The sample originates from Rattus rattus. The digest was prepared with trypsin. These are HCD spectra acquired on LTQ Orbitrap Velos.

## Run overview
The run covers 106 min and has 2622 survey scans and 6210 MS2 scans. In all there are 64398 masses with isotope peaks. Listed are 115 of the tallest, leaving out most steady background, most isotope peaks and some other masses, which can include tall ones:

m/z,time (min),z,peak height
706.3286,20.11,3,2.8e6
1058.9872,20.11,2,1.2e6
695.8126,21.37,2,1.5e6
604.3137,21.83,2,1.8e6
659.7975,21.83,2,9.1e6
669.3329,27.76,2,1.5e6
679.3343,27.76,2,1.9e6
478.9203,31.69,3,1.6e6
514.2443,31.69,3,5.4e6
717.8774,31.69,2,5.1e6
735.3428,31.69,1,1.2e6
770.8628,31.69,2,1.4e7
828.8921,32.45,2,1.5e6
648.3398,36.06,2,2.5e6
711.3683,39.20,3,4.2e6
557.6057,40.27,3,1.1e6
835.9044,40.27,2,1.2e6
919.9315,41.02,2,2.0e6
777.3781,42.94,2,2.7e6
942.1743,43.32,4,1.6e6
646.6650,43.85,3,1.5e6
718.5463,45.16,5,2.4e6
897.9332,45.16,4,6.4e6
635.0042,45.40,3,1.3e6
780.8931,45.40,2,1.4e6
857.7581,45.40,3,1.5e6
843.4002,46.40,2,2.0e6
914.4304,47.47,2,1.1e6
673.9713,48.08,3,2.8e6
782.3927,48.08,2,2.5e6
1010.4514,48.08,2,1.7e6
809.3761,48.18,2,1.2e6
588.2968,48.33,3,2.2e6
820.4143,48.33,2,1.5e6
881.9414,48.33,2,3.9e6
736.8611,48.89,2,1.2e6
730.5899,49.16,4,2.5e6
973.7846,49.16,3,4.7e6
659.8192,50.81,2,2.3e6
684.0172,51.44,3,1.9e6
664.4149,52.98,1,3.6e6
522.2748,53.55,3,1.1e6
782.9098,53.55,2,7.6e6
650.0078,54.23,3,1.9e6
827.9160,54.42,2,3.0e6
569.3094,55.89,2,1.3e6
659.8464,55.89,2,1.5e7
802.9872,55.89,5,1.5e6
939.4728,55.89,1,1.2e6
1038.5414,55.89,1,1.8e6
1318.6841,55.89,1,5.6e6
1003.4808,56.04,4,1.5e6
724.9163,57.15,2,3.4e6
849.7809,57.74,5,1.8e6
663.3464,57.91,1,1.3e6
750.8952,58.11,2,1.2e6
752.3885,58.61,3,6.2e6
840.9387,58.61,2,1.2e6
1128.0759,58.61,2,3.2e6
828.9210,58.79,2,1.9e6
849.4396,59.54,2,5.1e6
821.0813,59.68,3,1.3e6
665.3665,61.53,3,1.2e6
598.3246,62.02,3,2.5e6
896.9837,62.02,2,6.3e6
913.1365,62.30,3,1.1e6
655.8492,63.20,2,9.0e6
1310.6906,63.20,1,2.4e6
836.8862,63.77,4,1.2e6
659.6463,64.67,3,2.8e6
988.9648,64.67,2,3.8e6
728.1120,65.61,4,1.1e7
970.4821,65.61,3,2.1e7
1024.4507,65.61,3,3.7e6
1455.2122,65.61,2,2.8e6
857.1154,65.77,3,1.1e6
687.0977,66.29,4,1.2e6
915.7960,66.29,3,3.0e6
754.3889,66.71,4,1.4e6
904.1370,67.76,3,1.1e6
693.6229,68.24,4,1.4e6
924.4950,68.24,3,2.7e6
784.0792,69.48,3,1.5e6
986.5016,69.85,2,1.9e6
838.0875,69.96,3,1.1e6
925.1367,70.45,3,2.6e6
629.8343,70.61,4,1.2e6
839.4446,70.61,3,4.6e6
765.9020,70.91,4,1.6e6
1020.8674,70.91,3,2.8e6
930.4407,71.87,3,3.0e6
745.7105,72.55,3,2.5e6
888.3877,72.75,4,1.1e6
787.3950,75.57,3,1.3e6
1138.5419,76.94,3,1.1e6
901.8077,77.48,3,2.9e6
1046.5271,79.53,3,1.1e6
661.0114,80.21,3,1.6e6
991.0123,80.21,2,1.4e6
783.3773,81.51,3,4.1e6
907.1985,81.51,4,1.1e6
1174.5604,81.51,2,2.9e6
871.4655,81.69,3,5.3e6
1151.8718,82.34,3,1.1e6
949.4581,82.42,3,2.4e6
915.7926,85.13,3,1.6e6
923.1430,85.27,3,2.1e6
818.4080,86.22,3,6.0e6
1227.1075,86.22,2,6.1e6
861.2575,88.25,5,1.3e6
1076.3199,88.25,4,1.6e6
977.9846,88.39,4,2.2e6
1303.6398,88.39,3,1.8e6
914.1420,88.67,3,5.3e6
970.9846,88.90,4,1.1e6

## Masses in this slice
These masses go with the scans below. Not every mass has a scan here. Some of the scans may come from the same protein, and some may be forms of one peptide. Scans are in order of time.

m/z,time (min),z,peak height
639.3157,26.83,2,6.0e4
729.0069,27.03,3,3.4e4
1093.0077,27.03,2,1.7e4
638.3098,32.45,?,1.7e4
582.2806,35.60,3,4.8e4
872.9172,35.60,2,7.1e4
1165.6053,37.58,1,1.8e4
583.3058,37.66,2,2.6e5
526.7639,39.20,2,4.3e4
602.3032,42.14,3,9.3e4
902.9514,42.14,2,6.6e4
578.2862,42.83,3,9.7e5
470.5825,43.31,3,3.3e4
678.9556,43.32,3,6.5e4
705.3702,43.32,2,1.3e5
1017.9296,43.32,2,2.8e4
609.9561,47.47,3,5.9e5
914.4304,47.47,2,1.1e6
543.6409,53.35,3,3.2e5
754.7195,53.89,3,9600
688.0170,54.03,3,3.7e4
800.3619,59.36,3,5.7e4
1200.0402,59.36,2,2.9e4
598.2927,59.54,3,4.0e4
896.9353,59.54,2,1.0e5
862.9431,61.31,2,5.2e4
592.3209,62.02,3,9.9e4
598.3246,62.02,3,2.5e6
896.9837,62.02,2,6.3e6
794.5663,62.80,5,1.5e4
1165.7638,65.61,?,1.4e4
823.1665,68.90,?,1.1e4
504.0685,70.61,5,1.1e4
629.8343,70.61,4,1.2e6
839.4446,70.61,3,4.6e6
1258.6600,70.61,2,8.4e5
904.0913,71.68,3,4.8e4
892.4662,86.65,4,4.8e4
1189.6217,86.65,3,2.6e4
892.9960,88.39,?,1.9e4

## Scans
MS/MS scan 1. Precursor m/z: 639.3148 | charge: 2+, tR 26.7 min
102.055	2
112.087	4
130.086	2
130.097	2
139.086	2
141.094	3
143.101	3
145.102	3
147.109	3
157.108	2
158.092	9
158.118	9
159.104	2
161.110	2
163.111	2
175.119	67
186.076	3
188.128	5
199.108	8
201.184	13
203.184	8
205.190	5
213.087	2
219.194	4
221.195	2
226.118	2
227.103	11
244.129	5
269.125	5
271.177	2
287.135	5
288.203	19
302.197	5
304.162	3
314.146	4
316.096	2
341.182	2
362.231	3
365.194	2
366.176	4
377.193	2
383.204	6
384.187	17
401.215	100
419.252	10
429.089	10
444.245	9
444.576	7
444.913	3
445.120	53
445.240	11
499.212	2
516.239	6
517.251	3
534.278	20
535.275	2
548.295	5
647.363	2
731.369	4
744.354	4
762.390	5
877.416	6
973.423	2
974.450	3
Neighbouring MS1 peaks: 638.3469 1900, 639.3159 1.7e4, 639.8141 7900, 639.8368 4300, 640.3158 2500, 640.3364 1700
Candidate peptides: {"(+304.21)-NDLDDPER": 0.99}
Source protein: Splicing factor 3B subunit 3 (Sf3b3, E9PT66, Rattus norvegicus)
Ion assignments: E immonium (102.055), R-NH3 immonium (112.087), y1-H2O+ (157.108), y1-NH3+ (158.092), y1+ (175.119), int PE-CO (199.108), int DP (213.087), int PE (227.103), y2-NH3+ (287.135), y2+ (304.162), y3-H2O+ (383.204), y3-NH3+ (384.187), y3+ (401.215), b1+ (419.252), y4-NH3+ (499.212), y4+ (516.239), b2-NH3+ (517.251), b2+ (534.278), b2+ 13C (535.275), b3+ (647.363), y6+ (744.354), b4+ (762.390), b5+ (877.416), b6+ (974.450)

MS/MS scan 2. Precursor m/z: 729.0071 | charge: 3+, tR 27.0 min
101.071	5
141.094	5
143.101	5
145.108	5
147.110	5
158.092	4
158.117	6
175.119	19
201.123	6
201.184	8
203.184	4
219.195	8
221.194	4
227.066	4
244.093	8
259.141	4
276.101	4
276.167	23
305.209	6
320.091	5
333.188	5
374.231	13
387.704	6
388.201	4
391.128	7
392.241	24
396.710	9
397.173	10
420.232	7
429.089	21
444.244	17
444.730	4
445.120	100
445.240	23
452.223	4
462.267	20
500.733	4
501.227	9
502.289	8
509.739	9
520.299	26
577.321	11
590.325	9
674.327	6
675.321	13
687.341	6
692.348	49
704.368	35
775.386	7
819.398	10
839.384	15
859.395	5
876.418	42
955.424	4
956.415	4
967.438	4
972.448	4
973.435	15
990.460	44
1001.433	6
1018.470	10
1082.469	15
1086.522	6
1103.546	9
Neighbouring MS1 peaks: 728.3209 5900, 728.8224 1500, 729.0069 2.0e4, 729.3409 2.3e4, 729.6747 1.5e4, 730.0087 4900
Candidate peptides: {"(+304.21)-SQGDM(+15.99)QDLNGN(+0.98)NQSVTR": 0.98}
Source protein: Signal transducer and activator of transcription 3 (Stat3, P52631, Rattus norvegicus)
Ion assignments: Q immonium (101.071), y1-NH3+ (158.092), y1+ (175.119), int VT (201.123), int QD (244.093), y2-NH3+ (259.141), int M(+15.99)Q (276.101), y2+ (276.167), intact tag (305.209), int GDM(+15.99) (320.091), int DM(+15.99)Q (391.128), b1+ (392.241), y4-NH3+ (445.240), y4+ (462.267), b2-H2O+ (502.289), b2+ (520.299), b3+ (577.321), y5+ (590.325), b4-H2O+ (674.327), b4-NH3+ (675.321), y6-NH3+ (687.341), b4+ (692.348), y6+ (704.368), b5-CH4SO+ (775.386), y7+ (819.398), b5+ (839.384), y8-NH3+ (859.395), y8+ (876.418), b6+ (967.438), y9-H2O+ (972.448), y9-NH3+ (973.435), y9+ (990.460), b7-CH4SO+ (1018.470), b7+ (1082.469), y10-NH3+ (1086.522), y10+ (1103.546)

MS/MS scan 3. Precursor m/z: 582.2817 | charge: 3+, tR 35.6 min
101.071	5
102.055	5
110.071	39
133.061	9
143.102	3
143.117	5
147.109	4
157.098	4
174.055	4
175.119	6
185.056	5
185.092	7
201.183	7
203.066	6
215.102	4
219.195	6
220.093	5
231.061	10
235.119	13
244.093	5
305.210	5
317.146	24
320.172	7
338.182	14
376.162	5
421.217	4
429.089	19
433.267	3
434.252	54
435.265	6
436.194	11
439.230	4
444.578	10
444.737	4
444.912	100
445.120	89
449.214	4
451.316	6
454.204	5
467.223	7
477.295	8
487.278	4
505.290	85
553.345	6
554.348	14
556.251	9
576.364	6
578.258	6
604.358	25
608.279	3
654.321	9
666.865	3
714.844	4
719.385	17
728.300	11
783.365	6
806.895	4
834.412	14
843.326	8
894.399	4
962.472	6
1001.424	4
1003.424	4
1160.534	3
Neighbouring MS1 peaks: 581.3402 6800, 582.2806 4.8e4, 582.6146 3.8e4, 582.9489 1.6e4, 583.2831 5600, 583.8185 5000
Candidate peptides: {"(+304.21)-EAVDDQESLHPSN": 0.99}
Source protein: Secretogranin-1 (Chgb, O35314, Rattus norvegicus)
Ion assignments: Q immonium (101.071), E immonium (102.055), H immonium (110.071), y1+ (133.061), int PS-CO (157.098), int PS (185.092), y2-NH3+ (203.066), int VD (215.102), y2+ (220.093), int DD (231.061), int HP (235.119), int DQ (244.093), intact tag (305.210), y3+ (317.146), int SLH-H2O (320.172), int SLH (338.182), b1+ (434.252), y4-H2O+ (436.194), y4+ (454.204), int ESLH (467.223), a2+ (477.295), b2-H2O+ (487.278), b2+ (505.290), a3+ (576.364), b3+ (604.358), y6+ (654.321), b10++ (714.844), b4+ (719.385), y7+ (783.365), b12++ (806.895), b5+ (834.412), y8-NH3+ (894.399), b6+ (962.472), b8-H2O+ (1160.534)

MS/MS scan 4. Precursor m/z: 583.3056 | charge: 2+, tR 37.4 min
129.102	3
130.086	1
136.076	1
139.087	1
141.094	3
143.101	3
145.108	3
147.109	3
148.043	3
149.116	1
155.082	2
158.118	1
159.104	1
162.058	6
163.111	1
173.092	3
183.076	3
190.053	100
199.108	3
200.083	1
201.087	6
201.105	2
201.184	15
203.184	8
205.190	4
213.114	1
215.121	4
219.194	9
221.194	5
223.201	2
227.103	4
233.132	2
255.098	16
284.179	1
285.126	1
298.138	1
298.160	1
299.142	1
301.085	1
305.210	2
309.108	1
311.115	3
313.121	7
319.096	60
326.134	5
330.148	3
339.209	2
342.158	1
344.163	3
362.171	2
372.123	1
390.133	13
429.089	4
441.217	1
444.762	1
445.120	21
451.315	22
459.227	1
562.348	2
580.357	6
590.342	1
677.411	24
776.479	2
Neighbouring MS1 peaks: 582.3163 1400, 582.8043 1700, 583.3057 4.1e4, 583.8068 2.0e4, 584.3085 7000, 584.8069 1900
Candidate peptides: {"(+42.01)-M(+15.99)EAVPEK(+304.21)": 0.99}
Source protein: Large ribosomal subunit protein uL30 (Rpl7, P05426, Rattus norvegicus)
Ion assignments: a1+ (162.058), int EA-CO (173.092), int EA-H2O (183.076), b1+ (190.053), int PE-CO (199.108), int EA (201.087), int PE (227.103), b2-CH4SO+ (255.098), b2-H2O+ (301.085), intact tag (305.210), b2+ (319.096), b3-CH4SO+ (326.134), b3-H2O+ (372.123), b3+ (390.133), y1+ (451.315), y2-H2O+ (562.348), y2+ (580.357), y3+ (677.411), y4+ (776.479)

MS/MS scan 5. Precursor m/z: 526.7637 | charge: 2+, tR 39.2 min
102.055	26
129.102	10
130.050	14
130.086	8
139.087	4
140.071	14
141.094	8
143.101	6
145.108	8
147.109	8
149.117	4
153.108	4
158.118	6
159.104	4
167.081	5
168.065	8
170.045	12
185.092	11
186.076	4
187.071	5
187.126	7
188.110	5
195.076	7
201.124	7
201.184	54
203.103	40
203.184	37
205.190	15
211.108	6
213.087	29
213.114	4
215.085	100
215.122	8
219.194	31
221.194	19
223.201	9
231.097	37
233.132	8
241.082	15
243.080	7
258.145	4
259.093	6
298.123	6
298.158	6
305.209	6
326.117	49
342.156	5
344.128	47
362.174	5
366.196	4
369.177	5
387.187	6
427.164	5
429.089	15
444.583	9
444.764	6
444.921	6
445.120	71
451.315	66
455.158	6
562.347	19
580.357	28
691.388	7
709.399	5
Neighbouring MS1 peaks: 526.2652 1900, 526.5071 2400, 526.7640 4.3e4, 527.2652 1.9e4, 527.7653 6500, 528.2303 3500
Candidate peptides: not identified

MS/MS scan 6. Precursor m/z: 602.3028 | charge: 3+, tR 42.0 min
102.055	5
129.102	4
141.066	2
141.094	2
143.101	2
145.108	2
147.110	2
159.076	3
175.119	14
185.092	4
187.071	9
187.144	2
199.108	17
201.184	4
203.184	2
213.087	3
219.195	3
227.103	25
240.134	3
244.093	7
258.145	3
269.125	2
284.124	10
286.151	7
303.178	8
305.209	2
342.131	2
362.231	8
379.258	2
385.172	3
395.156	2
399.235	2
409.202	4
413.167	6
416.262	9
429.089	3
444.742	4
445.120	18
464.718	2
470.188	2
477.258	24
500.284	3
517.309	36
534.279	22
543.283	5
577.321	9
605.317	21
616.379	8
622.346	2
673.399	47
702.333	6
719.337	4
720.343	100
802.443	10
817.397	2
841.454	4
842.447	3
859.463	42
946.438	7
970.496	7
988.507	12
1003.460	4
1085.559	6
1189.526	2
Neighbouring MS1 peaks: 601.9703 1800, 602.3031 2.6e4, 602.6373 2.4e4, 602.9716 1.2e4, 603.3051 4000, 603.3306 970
Candidate peptides: {"(+304.21)-GDGADPEGEGVTLQR": 0.99}
Source protein: Large neutral amino acids transporter small subunit 1 (Slc7a5, Q63016, Rattus norvegicus)
Ion assignments: E immonium (102.055), int AD-CO (159.076), y1+ (175.119), int DP-CO (185.092), int AD (187.071), int PE-CO (199.108), int DP (213.087), int PE (227.103), int GVT-H2O (240.134), int DGA (244.093), int GVT (258.145), int ADP (284.124), y2-NH3+ (286.151), y2+ (303.178), intact tag (305.209), int DPE (342.131), b1+ (362.231), y3-NH3+ (399.235), int ADPE (413.167), y3+ (416.262), int PEGEG (470.188), b2+ (477.258), y4-NH3+ (500.284), y4+ (517.309), b3+ (534.279), y10++ (543.283), a4+ (577.321), b4+ (605.317), y5+ (616.379), y6+ (673.399), b5-H2O+ (702.333), b5+ (720.343), y7+ (802.443), b6+ (817.397), y8-H2O+ (841.454), y8-H2O+ 13C (842.447), y8+ (859.463), b7+ (946.438), y9-H2O+ (970.496), y9+ (988.507), b8+ (1003.460), y10+ (1085.559), b10+ (1189.526)

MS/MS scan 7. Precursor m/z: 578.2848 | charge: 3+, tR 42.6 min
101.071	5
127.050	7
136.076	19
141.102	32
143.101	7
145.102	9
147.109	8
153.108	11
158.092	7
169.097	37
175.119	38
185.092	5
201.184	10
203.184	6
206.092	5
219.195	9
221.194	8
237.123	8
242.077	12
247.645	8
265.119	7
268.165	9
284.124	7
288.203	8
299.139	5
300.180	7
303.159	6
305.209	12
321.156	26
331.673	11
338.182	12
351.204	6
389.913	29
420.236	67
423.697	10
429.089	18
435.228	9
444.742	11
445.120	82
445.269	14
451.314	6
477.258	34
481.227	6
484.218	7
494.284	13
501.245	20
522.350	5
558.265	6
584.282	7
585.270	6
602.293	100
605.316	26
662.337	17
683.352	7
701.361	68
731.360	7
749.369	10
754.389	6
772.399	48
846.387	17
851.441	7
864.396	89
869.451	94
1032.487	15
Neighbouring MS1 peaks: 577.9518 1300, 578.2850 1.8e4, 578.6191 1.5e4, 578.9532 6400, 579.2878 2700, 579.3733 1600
Candidate peptides: no peptide assigned

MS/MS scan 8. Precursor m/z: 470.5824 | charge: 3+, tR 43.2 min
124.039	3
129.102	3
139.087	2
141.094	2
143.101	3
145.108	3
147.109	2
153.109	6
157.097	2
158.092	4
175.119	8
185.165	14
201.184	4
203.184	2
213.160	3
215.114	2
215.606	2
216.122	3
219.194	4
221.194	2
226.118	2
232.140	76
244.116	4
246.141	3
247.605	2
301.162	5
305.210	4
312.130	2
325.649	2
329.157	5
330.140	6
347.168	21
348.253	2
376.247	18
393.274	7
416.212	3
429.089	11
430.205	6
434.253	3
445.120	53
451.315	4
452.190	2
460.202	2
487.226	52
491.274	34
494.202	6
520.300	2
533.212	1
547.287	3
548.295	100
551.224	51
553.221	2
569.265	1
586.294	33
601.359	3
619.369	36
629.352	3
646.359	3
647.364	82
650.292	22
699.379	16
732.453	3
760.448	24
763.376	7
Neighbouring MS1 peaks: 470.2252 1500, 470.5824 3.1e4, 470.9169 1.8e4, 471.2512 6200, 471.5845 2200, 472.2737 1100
Candidate peptides: {"(+304.21)-ADGVLVGM(+15.99)DGR": 0.99}
Source protein: PDZK1-interacting protein 1 (Pdzk1ip1, Q923S2, Rattus norvegicus)
Ion assignments: int GV-CO (129.102), int GV (157.097), y1-NH3+ (158.092), y1+ (175.119), int VL-CO (185.165), int VL (213.160), y2-NH3+ (215.114), y4-CH4SO++ (215.606), y2+ (232.140), y4++ (247.605), intact tag (305.210), y6++ (325.649), y3-H2O+ (329.157), y3-NH3+ (330.140), y3+ (347.168), a1+ (348.253), b1+ (376.247), y4-CH4SO+ (430.205), y5-CH4SO+ (487.226), b2+ (491.274), y4+ (494.202), a3+ (520.300), y5-H2O+ (533.212), b3+ (548.295), y5+ (551.224), y6-CH4SO+ (586.294), a4+ (619.369), b4-H2O+ (629.352), b4+ (647.364), y6+ (650.292), y7-CH4SO+ (699.379), a5+ (732.453), b5+ (760.448), y7+ (763.376)

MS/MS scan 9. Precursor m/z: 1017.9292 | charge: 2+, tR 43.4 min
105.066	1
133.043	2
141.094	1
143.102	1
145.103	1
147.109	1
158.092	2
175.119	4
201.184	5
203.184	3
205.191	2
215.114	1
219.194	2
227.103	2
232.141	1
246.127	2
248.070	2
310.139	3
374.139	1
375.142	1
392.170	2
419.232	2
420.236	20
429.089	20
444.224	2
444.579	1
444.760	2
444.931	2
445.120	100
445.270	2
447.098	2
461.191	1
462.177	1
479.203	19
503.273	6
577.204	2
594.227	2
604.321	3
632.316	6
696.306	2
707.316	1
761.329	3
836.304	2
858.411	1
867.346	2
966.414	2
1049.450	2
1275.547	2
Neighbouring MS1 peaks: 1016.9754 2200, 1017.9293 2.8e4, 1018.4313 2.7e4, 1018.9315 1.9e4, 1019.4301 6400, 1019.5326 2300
Candidate peptides: {"(+304.21)-DM(+15.99)EPEM(+15.99)VC(+57.02)IDSC(+57.02)GR": 0.99}
Source protein: Ribosomal RNA-processing protein 40 (Exosc3, D3ZT51, Rattus norvegicus)
Ion assignments: C(cam) immonium (133.043), y1-NH3+ (158.092), y1+ (175.119), y2-NH3+ (215.114), y2+ (232.141), int M(+15.99)EP (374.139), y3-NH3+ (375.142), y3+ (392.170), b1+ (420.236), y4-H2O+ (461.191), y4-NH3+ (462.177), y4+ (479.203), b2-CH4SO+ (503.273), y5-NH3+ (577.204), y5+ (594.227), b3-CH4SO+ (632.316), b3+ (696.306), y6+ (707.316), b5-CH4SO+ (858.411), y7+ (867.346), y8+ (966.414), y9-CH4SO+ (1049.450), y11-CH4SO+ (1275.547)

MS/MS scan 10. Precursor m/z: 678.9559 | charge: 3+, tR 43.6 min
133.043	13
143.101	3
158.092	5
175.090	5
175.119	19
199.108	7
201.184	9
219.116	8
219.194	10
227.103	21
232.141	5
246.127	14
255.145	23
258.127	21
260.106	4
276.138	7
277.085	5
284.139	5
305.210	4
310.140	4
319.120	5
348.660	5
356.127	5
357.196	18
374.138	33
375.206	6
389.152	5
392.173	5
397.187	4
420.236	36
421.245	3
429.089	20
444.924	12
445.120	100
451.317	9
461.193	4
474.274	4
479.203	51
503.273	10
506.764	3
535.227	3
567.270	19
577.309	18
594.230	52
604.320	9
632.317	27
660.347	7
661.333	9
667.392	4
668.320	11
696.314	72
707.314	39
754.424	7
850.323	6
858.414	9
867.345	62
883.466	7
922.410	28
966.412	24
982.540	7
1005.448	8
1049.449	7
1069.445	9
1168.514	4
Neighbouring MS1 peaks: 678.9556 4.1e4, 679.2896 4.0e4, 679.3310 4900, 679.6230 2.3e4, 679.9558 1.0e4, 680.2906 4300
The same neutral mass as scan 9, in a different charge state and at about the same time. Shared peaks include that scan's y1+, y2+, y3+, y4+, y5+, y6+, y7+ and y8+.
Candidate peptides: {"(+304.21)-DM(+15.99)EPEM(+15.99)VC(+57.02)IDSC(+57.02)GR": 0.99}
Source protein: Ribosomal RNA-processing protein 40 (Exosc3, D3ZT51, Rattus norvegicus)
Ion assignments: C(cam) immonium (133.043), y1-NH3+ (158.092), y1+ (175.119), int EP-CO (199.108), int EP (227.103), y2+ (232.141), int VC(+57.02) (260.106), int M(+15.99)E (277.085), intact tag (305.210), int M(+15.99)EP-H2O (356.127), int M(+15.99)EP (374.138), int C(+57.02)ID (389.152), y3+ (392.173), b1+ (420.236), b1+ 13C (421.245), y4-H2O+ (461.193), y4+ (479.203), b2-CH4SO+ (503.273), b2+ (567.270), y5+ (594.230), b3-CH4SO+ (632.317), a3+ (668.320), b3+ (696.314), y6+ (707.314), y7-NH3+ (850.323), b5-CH4SO+ (858.414), y7+ (867.345), b5+ (922.410), y8+ (966.412), b6-CH4SO+ (1005.448), y9-CH4SO+ (1049.449), b6+ (1069.445), b7+ (1168.514)

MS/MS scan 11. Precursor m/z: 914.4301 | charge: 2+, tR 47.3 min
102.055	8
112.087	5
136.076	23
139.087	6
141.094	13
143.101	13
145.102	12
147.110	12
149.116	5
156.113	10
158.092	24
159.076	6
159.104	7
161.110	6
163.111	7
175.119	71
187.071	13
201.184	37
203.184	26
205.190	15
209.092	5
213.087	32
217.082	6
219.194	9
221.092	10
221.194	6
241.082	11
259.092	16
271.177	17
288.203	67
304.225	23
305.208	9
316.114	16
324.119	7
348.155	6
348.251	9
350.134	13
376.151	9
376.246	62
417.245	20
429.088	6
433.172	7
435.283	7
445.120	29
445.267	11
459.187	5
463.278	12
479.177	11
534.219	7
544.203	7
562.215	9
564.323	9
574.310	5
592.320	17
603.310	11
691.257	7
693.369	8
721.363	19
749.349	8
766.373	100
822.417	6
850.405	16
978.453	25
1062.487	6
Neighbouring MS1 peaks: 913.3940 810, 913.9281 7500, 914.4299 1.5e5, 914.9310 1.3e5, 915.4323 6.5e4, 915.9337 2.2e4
Candidate peptides: {"(+304.21)-ASEEEPDYGEELR": 0.99}
Source protein: Secretogranin-1 (Chgb, O35314, Rattus norvegicus)
Ion assignments: E immonium (102.055), R-NH3 immonium (112.087), Y immonium (136.076), y1-NH3+ (158.092), int GE-CO (159.076), y1+ (175.119), int GE (187.071), int PD (213.087), int SE (217.082), int YG (221.092), int EE-H2O (241.082), int EE (259.092), y2-NH3+ (271.177), y2+ (288.203), intact tag (305.208), int GEE (316.114), a1+ (348.251), int YGE (350.134), int PDY (376.151), b1+ (376.246), y3+ (417.245), int PDYG (433.172), a2+ (435.283), b2-H2O+ (445.267), b2+ (463.278), int YGEE (479.177), int PDYGE (562.215), a3+ (564.323), b3-H2O+ (574.310), b3+ (592.320), y5+ (603.310), int PDYGEE (691.257), a4+ (693.369), b4+ (721.363), y6-NH3+ (749.349), y6+ (766.373), a5+ (822.417), b5+ (850.405), y8+ (978.453), b7+ (1062.487)

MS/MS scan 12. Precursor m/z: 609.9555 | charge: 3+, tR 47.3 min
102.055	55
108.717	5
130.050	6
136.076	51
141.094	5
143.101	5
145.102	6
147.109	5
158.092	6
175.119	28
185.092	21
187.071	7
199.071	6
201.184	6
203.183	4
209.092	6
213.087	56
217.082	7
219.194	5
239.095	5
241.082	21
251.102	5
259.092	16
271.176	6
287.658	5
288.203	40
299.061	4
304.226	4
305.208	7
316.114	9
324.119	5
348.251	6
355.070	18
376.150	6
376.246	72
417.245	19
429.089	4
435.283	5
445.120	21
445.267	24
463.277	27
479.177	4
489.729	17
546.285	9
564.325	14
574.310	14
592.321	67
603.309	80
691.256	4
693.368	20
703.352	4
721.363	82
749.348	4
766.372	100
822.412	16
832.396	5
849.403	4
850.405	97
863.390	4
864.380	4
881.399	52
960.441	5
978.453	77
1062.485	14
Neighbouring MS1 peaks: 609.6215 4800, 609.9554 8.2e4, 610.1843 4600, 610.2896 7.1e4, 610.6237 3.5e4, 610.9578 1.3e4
The same neutral mass as scan 11, in a different charge state and at about the same time. The peaks in common include that scan's b5+, b7+, y1+, y2+, y3+, y5+, y6+ and y8+.
Candidate peptides: {"(+304.21)-ASEEEPDYGEELR": 0.99}
Source protein: Secretogranin-1 (Chgb, O35314, Rattus norvegicus)
Ion assignments: E immonium (102.055), Y immonium (136.076), y1-NH3+ (158.092), y1+ (175.119), int PD-CO (185.092), int GE (187.071), int SE-H2O (199.071), int PD (213.087), int SE (217.082), int EE-H2O (241.082), int EE (259.092), y2-NH3+ (271.176), y2+ (288.203), intact tag (305.208), int GEE (316.114), a1+ (348.251), int PDY (376.150), b1+ (376.246), y3+ (417.245), a2+ (435.283), b2-H2O+ (445.267), b2+ (463.277), int YGEE (479.177), y8++ (489.729), y4+ (546.285), a3+ (564.325), b3-H2O+ (574.310), b3+ (592.321), y5+ (603.309), int PDYGEE (691.256), a4+ (693.368), b4-H2O+ (703.352), b4+ (721.363), y6-NH3+ (749.348), y6+ (766.372), a5+ (822.412), b5-H2O+ (832.396), b5+ (850.405), y7-H2O+ (863.390), y7-NH3+ (864.380), y7+ (881.399), y8-H2O+ (960.441), y8+ (978.453), b7+ (1062.485)

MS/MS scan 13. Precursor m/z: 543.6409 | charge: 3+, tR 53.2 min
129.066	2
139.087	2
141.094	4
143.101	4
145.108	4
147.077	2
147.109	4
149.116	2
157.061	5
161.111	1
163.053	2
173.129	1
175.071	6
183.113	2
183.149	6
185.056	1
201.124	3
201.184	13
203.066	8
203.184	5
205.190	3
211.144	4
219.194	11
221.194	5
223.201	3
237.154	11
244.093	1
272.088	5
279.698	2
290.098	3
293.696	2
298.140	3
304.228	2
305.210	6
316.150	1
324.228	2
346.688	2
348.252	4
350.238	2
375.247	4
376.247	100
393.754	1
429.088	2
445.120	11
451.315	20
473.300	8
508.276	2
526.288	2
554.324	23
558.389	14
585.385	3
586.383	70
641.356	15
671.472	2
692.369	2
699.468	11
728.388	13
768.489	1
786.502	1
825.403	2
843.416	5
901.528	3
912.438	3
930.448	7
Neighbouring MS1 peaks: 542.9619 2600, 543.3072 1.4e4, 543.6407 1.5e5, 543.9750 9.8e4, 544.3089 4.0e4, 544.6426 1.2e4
Candidate peptides: no reliable match

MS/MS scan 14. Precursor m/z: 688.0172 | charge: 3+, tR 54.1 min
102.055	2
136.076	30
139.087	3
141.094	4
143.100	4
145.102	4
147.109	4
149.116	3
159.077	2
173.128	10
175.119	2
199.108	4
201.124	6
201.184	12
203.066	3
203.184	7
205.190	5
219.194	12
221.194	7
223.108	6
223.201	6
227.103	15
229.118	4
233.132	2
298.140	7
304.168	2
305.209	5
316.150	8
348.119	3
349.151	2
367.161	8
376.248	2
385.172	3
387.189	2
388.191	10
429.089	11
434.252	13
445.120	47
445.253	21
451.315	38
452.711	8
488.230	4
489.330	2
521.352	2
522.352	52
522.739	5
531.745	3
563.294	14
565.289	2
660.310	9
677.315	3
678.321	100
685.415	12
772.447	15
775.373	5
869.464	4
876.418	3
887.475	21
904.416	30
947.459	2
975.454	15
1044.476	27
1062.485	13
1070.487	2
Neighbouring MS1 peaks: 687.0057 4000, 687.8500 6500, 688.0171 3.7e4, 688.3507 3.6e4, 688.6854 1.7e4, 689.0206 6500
Candidate peptides: {"(+304.21)-EEDPEASIDSYAK(+304.21)": 0.99}
Source protein: Carnitine O-palmitoyltransferase 1, liver isoform (Cpt1a, P32198, Rattus norvegicus)
Ion assignments: E immonium (102.055), Y immonium (136.076), int AS (159.077), int SI-CO (173.128), int PE-CO (199.108), int SI (201.124), int DS (203.066), int PE (227.103), int ID (229.118), int PEA (298.140), intact tag (305.209), int SID (316.150), int PEAS (385.172), int ASID (387.189), b1+ (434.252), y1+ (451.315), y2+ (522.352), b2+ (563.294), b3-H2O+ (660.310), b3+ (678.321), y3+ (685.415), y4+ (772.447), b4+ (775.373), y5-H2O+ (869.464), a5+ (876.418), y5+ (887.475), b5+ (904.416), a6+ (947.459), b6+ (975.454), b7-H2O+ (1044.476), b7+ (1062.485)

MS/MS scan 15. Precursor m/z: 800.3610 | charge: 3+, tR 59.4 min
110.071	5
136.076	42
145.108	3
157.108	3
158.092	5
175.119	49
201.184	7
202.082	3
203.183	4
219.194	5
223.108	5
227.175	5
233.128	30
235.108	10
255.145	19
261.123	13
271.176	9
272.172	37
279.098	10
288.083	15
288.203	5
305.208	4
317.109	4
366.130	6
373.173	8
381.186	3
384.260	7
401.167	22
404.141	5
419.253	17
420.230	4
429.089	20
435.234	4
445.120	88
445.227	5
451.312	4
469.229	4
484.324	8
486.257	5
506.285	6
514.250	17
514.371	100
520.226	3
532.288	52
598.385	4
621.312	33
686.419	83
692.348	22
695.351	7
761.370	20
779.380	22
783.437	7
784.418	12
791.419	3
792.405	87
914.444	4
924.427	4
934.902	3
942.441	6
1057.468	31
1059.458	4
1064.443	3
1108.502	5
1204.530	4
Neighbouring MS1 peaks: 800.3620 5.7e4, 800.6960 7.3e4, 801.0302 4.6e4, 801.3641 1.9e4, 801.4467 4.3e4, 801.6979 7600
Candidate peptides: {"(+304.21)-NSDASYDFSSNDPYPYPR": 0.99}
Source protein: Neuroendocrine convertase 2 (Pcsk2, P28841, Rattus norvegicus)
Ion assignments: Y immonium (136.076), y1-H2O+ (157.108), y1-NH3+ (158.092), y1+ (175.119), int SN (202.082), int PY-CO (233.128), int FS (235.108), y2-NH3+ (255.145), int PY (261.123), y2+ (272.172), int YD (279.098), intact tag (305.208), int SND (317.109), int SYD (366.130), int SSND (404.141), b1+ (419.253), y3+ (435.234), b2+ (506.285), y4+ (532.288), b3+ (621.312), b4+ (692.348), y5+ (695.351), b5-H2O+ (761.370), b5+ (779.380), y6+ (792.405), a6+ (914.444), b6-H2O+ (924.427), b6+ (942.441), b7+ (1057.468), y9+ (1108.502), b8+ (1204.530)

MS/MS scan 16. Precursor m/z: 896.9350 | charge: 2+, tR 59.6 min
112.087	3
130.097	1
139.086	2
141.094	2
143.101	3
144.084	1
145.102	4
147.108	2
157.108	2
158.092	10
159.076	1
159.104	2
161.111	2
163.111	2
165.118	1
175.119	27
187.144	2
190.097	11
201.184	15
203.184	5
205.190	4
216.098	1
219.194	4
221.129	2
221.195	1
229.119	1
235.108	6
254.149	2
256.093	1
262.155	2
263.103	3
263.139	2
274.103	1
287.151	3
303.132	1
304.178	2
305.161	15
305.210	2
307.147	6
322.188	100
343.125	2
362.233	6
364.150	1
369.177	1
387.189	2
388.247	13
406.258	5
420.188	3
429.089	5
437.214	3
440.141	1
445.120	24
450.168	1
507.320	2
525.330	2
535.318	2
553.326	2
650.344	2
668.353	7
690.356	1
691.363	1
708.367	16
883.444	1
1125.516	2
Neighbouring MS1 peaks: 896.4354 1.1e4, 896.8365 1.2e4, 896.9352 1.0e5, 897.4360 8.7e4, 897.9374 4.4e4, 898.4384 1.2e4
Candidate peptides: {"(+304.21)-TFDTNSDGTIDFR": 0.99}
Source protein: Neuron-specific calcium-binding protein hippocalcin (Hpca, P84076, Rattus norvegicus) (or a close relative)
Ion assignments: R-NH3 immonium (112.087), y1-H2O+ (157.108), y1-NH3+ (158.092), int GT (159.076), y1+ (175.119), int TN (216.098), int ID (229.119), int FD-CO (235.108), int DGT-H2O (256.093), int FD (263.103), int DGT (274.103), int TNS (303.132), y2-H2O+ (304.178), y2-NH3+ (305.161), intact tag (305.210), y2+ (322.188), int FDT (364.150), int DGTI (387.189), b1+ (406.258), y3-NH3+ (420.188), y3+ (437.214), a2+ (525.330), b2-H2O+ (535.318), b2+ (553.326), b3-H2O+ (650.344), b3+ (668.353), y6-H2O+ (690.356), y6+ (708.367), b5+ (883.444), y10+ (1125.516)

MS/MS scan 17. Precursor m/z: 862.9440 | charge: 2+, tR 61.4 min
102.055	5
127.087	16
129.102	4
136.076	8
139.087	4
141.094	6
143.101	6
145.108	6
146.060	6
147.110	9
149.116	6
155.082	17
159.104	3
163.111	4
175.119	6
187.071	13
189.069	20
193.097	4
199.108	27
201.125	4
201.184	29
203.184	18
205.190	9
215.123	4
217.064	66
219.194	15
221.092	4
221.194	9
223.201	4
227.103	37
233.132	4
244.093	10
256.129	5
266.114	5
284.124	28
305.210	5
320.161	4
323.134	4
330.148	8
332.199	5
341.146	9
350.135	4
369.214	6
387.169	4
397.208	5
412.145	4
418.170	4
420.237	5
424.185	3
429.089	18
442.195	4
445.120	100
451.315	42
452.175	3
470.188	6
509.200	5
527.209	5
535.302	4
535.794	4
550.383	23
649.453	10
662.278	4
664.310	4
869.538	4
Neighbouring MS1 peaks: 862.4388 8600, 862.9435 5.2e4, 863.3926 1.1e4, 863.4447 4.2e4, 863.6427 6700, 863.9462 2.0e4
Candidate peptides: none found

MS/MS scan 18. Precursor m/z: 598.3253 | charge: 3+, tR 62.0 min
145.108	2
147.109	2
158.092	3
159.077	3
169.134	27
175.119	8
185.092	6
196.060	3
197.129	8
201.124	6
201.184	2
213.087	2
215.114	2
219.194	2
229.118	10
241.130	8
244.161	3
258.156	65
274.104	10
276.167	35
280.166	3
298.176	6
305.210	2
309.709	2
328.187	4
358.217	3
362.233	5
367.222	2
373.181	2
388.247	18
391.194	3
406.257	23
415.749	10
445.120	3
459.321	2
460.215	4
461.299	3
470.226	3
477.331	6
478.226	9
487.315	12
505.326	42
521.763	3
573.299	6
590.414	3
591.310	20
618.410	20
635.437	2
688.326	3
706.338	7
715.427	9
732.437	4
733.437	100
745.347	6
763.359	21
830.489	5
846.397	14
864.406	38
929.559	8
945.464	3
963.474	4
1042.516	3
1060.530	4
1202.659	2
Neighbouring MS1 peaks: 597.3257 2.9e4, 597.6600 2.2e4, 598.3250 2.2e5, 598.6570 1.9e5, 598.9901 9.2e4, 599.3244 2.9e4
Candidate peptides: {"(+304.21)-TVLDPVTGDLSDTR": 0.99}
Source protein: Splicing factor 3B subunit 3 (Sf3b3, E9PT66, Rattus norvegicus)
Ion assignments: y1-NH3+ (158.092), int TG (159.077), int PV-CO (169.134), y1+ (175.119), int DP-CO (185.092), int PV (197.129), int VT (201.124), int DP (213.087), int LD (229.118), y2-H2O+ (258.156), int TGD (274.104), y2+ (276.167), int PVT-H2O (280.166), int PVT (298.176), intact tag (305.210), int VLD (328.187), y3-H2O+ (373.181), y3+ (391.194), b1+ (406.257), y4-H2O+ (460.215), int PVTGD (470.226), a2+ (477.331), y4+ (478.226), b2-H2O+ (487.315), b2+ (505.326), y10-H2O++ (521.763), y5-H2O+ (573.299), a3+ (590.414), y5+ (591.310), b3+ (618.410), y6-H2O+ (688.326), y6+ (706.338), b4-H2O+ (715.427), b4+ (733.437), y7-H2O+ (745.347), y7+ (763.359), b5+ (830.489), y8-H2O+ (846.397), y8+ (864.406), b6+ (929.559), y9-H2O+ (945.464), y9+ (963.474), y10-H2O+ (1042.516), y10+ (1060.530), b9+ (1202.659)

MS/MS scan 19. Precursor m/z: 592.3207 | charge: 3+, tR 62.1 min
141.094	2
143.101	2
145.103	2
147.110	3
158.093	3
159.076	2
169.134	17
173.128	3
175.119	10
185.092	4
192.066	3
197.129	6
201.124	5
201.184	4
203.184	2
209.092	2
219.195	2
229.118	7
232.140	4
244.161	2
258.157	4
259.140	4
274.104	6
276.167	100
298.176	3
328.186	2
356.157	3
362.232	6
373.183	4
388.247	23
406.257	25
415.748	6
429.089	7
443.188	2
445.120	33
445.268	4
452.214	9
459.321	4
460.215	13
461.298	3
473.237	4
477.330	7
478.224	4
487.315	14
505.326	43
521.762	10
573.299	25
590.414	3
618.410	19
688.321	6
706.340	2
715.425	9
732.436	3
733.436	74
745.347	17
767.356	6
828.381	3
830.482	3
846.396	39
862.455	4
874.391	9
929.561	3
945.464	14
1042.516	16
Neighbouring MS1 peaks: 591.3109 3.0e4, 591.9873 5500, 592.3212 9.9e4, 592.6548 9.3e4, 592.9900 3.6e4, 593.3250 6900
Candidate peptides: not identified

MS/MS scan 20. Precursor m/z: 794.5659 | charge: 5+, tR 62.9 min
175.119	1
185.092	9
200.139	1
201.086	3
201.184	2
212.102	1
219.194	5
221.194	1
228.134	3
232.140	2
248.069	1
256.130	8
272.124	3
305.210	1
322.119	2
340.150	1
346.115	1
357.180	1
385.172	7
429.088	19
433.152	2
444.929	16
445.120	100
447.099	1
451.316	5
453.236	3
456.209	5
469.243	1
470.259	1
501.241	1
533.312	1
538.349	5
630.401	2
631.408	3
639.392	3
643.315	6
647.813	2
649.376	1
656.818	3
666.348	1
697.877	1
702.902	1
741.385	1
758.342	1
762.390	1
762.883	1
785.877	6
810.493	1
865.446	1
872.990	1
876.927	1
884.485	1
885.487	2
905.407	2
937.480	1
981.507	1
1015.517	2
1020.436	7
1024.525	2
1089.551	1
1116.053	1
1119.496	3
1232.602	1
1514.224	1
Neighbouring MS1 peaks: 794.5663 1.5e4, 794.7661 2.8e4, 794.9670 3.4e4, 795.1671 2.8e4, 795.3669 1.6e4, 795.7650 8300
Candidate peptides: {"(+42.01)-AAAEAANC(+57.02)IM(+15.99)EVSC(+57.02)GQAESSEK(+304.21)PNAEDM(+15.99)TSK(+304.21)": 0.90}
Source protein: Protein arginine N-methyltransferase 1 (Prmt1, Q63009, Rattus norvegicus)
Ion assignments: b2+ (185.092), a3+ (228.134), b3+ (256.130), int AAE (272.124), intact tag (305.210), int ANC(+57.02) (346.115), a4+ (357.180), b4+ (385.172), int SC(+57.02)GQ (433.152), y1+ (451.316), b5+ (456.209), y2+ (538.349), y3+ (639.392), y9-H2O++ (647.813), int SEK(+304.21) (649.376), y9++ (656.818), y11++ (937.480), y13-H2O++ (1015.517), y13++ (1024.525), y15-NH3++ (1116.053)

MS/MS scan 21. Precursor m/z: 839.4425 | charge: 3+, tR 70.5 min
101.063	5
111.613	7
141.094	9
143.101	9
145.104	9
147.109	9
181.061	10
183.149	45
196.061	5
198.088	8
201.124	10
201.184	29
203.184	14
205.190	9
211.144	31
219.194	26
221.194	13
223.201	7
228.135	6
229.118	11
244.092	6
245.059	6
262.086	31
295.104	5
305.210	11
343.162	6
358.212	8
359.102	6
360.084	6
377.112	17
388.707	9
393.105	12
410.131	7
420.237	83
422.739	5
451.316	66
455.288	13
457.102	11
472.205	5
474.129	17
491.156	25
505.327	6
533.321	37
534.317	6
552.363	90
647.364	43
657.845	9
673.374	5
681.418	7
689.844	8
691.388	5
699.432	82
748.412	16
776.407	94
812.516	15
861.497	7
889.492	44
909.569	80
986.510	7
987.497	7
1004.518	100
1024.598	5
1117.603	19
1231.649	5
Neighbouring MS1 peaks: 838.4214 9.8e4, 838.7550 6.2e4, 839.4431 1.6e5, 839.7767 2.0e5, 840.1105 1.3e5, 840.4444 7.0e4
Candidate peptides: {"(+304.21)-DINEIDINM(+15.99)NDPLFTK(+304.21)": 0.99}
Source protein: Neuroendocrine convertase 2 (Pcsk2, P28841, Rattus norvegicus)
Ion assignments: int PL-CO (183.149), int ID-CO (201.124), int PL (211.144), int IN (228.135), int ID (229.118), int NE (244.092), int NM(+15.99) (262.086), intact tag (305.210), int DIN (343.162), int PLF (358.212), int M(+15.99)ND (377.112), b1+ (420.237), y1+ (451.316), y5++ (455.288), int NEID (472.205), int NM(+15.99)ND (491.156), a2+ (505.327), b2+ (533.321), b2+ 13C (534.317), y2+ (552.363), b3+ (647.364), y3-H2O+ (681.418), y3+ (699.432), a4+ (748.412), b4+ (776.407), y4+ (812.516), a5+ (861.497), b5+ (889.492), y5+ (909.569), b6-H2O+ (986.510), b6-NH3+ (987.497), b6+ (1004.518), y6+ (1024.598), b7+ (1117.603), b8+ (1231.649)

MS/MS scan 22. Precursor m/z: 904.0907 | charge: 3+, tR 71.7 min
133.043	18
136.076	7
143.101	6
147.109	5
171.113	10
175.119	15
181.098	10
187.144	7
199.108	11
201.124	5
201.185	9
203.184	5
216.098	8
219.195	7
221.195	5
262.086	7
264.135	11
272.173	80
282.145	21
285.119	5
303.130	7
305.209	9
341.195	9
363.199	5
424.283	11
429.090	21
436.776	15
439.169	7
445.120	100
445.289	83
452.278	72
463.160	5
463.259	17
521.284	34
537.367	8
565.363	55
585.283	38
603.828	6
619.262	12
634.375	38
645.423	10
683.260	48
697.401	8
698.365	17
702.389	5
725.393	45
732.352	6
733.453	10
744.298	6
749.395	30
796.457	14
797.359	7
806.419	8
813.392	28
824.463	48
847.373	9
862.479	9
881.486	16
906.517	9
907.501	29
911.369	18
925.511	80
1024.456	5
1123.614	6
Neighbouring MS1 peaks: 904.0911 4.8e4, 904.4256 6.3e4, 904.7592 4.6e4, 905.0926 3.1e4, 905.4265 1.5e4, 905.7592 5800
Candidate peptides: {"(+304.21)-FIC(+57.02)VTPTTC(+57.02)SNTIDLPM(+15.99)S(+79.97)PR": 0.80, "(+304.21)-FIC(+57.02)VTPTTC(+57.02)SNTIDLP(+15.99)MS(+79.97)PR": 0.15}
Source protein: Signal transducer and activator of transcription 3 (Stat3, P52631, Rattus norvegicus)
Ion assignments for the first candidate: C(cam) immonium (133.043), int TP-CO (171.113), y1+ (175.119), int TP-H2O (181.098), int TP (199.108), int VT (201.124), int NT (216.098), int TC(+57.02) (262.086), y2+ (272.173), int SNT-H2O (285.119), int SNT (303.130), intact tag (305.209), y3-H3PO4+ (341.195), a1+ (424.283), y3+ (439.169), b1+ (452.278), int TC(+57.02)SN (463.160), a2+ (537.367), b2+ (565.363), y5-H3PO4+ (585.283), y5-CH4SO+ (619.262), y5+ (683.260), a3+ (697.401), y6-H3PO4+ (698.365), b3+ (725.393), y6-CH4SO+ (732.352), y7-H3PO4+ (813.392), b4+ (824.463), y7-CH4SO+ (847.373), b5-H2O+ (907.501), y7+ (911.369), b5+ (925.511), y8+ (1024.456), b7+ (1123.614)

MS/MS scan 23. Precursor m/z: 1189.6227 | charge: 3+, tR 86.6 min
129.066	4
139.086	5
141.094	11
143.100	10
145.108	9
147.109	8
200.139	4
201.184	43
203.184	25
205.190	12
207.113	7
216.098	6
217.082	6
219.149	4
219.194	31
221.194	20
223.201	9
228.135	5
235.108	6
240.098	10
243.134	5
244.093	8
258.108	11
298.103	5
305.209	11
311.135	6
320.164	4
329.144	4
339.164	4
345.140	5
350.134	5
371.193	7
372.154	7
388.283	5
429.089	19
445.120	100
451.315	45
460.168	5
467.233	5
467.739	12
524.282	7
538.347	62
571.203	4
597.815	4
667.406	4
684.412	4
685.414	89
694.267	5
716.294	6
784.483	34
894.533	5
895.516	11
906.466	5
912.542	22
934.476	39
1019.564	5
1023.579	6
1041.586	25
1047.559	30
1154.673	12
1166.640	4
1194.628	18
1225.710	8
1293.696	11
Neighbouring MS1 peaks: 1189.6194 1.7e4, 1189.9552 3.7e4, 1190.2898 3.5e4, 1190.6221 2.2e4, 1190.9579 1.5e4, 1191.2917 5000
Candidate peptides: {"(+42.01)-ASDEGK(+304.21)LFVGGLSFDTNEQALEQVFSK(+304.21)": 0.90}
Source protein: Cold-inducible RNA-binding protein (Cirbp, P60825, Rattus norvegicus)
Ion assignments: int QV-CO (200.139), int SF-CO (207.113), int TN (216.098), int DT (217.082), int QV (228.135), int SF (235.108), int EQ-H2O (240.098), int LE (243.134), int NE (244.093), int EQ (258.108), b3-H2O+ (298.103), intact tag (305.209), int EQA-H2O (311.135), int EQA (329.144), int TNE (345.140), int SFD (350.134), int LEQ (371.193), int NEQ (372.154), y1+ (451.315), int DTNE (460.168), b6++ (467.739), b7++ (524.282), y2+ (538.347), b8++ (597.815), y3-H2O+ (667.406), y3+ (685.414), y4+ (784.483), y5-H2O+ (894.533), y5-NH3+ (895.516), y5+ (912.542), b6+ (934.476), a7+ (1019.564), y6-H2O+ (1023.579), y6+ (1041.586), b7+ (1047.559), y7+ (1154.673), a8+ (1166.640), b8+ (1194.628), y8+ (1225.710), b9+ (1293.696)

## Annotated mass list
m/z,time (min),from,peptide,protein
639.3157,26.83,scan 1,(+304.21)-NDLDDPER,Sf3b3
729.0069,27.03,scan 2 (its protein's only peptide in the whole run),(+304.21)-SQGDM(+15.99)QDLNGN(+0.98)NQSVTR,Stat3 (rests on one peptide)
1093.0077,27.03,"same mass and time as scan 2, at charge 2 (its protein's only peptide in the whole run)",(+304.21)-SQGDM(+15.99)QDLNGN(+0.98)NQSVTR,Stat3 (rests on one peptide)
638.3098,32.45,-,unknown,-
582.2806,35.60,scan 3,(+304.21)-EAVDDQESLHPSN,Chgb
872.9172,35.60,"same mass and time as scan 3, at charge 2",(+304.21)-EAVDDQESLHPSN,Chgb
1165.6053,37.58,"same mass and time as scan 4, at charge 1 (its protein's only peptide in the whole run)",(+42.01)-M(+15.99)EAVPEK(+304.21),Rpl7 (rests on one peptide)
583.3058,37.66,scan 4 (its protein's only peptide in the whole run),(+42.01)-M(+15.99)EAVPEK(+304.21),Rpl7 (rests on one peptide)
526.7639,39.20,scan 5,unknown,-
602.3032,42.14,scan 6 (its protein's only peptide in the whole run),(+304.21)-GDGADPEGEGVTLQR,Slc7a5 (rests on one peptide)
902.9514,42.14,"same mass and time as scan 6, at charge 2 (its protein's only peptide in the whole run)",(+304.21)-GDGADPEGEGVTLQR,Slc7a5 (rests on one peptide)
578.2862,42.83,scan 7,unknown,-
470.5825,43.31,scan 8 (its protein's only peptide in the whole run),(+304.21)-ADGVLVGM(+15.99)DGR,Pdzk1ip1 (rests on one peptide)
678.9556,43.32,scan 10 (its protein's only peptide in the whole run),(+304.21)-DM(+15.99)EPEM(+15.99)VC(+57.02)IDSC(+57.02)GR,Exosc3 (rests on one peptide)
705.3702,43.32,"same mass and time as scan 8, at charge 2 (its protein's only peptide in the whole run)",(+304.21)-ADGVLVGM(+15.99)DGR,Pdzk1ip1 (rests on one peptide)
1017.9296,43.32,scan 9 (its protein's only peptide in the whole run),(+304.21)-DM(+15.99)EPEM(+15.99)VC(+57.02)IDSC(+57.02)GR,Exosc3 (rests on one peptide)
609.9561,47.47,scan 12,(+304.21)-ASEEEPDYGEELR,Chgb
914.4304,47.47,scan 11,(+304.21)-ASEEEPDYGEELR,Chgb
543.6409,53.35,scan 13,unknown,-
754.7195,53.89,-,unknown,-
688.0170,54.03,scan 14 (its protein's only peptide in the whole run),(+304.21)-EEDPEASIDSYAK(+304.21),Cpt1a (rests on one peptide)
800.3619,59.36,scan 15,(+304.21)-NSDASYDFSSNDPYPYPR,Pcsk2
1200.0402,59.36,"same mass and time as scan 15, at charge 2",(+304.21)-NSDASYDFSSNDPYPYPR,Pcsk2
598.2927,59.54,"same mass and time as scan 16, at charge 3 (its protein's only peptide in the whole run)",(+304.21)-TFDTNSDGTIDFR,Hpca (or a close relative) (rests on one peptide)
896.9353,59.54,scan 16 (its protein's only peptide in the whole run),(+304.21)-TFDTNSDGTIDFR,Hpca (or a close relative) (rests on one peptide)
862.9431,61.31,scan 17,unknown,-
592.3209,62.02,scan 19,unknown,-
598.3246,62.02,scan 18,(+304.21)-TVLDPVTGDLSDTR,Sf3b3
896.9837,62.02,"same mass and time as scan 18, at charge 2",(+304.21)-TVLDPVTGDLSDTR,Sf3b3
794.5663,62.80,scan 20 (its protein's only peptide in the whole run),(+42.01)-AAAEAANC(+57.02)IM(+15.99)EVSC(+57.02)GQAESSEK(+304.21)PNAEDM(+15.99)TSK(+304.21),Prmt1 (rests on one peptide)
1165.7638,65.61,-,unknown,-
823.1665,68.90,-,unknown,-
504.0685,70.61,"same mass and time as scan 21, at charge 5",(+304.21)-DINEIDINM(+15.99)NDPLFTK(+304.21),Pcsk2
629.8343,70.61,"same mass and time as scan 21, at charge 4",(+304.21)-DINEIDINM(+15.99)NDPLFTK(+304.21),Pcsk2
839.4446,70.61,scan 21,(+304.21)-DINEIDINM(+15.99)NDPLFTK(+304.21),Pcsk2
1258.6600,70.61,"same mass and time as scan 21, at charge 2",(+304.21)-DINEIDINM(+15.99)NDPLFTK(+304.21),Pcsk2
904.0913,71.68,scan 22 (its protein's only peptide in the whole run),(+304.21)-FIC(+57.02)VTPTTC(+57.02)SNTIDLPM(+15.99)S(+79.97)PR (site uncertain),Stat3 (rests on one peptide)
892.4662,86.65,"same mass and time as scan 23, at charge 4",(+42.01)-ASDEGK(+304.21)LFVGGLSFDTNEQALEQVFSK(+304.21),Cirbp
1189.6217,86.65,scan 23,(+42.01)-ASDEGK(+304.21)LFVGGLSFDTNEQALEQVFSK(+304.21),Cirbp
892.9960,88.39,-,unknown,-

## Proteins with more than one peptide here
- Scans 1 and 18: 2 peptides of Splicing factor 3B subunit 3 (Sf3b3, E9PT66, Rattus norvegicus). These scans cover residues 276-283 and 677-690 of its 1217 residues.
- Scans 2 and 22: 2 peptides of Signal transducer and activator of transcription 3 (Stat3, P52631, Rattus norvegicus). These scans cover residues 181-197 and 710-729 of its 770 residues.
- Scans 3, 11 and 12: 2 peptides of Secretogranin-1 (Chgb, O35314, Rattus norvegicus). These scans cover residues 131-143 and 332-344 of its 675 residues.
- Scans 15 and 21: 2 peptides of Neuroendocrine convertase 2 (Pcsk2, P28841, Rattus norvegicus). These scans cover residues 112-127 and 181-198 of its 637 residues.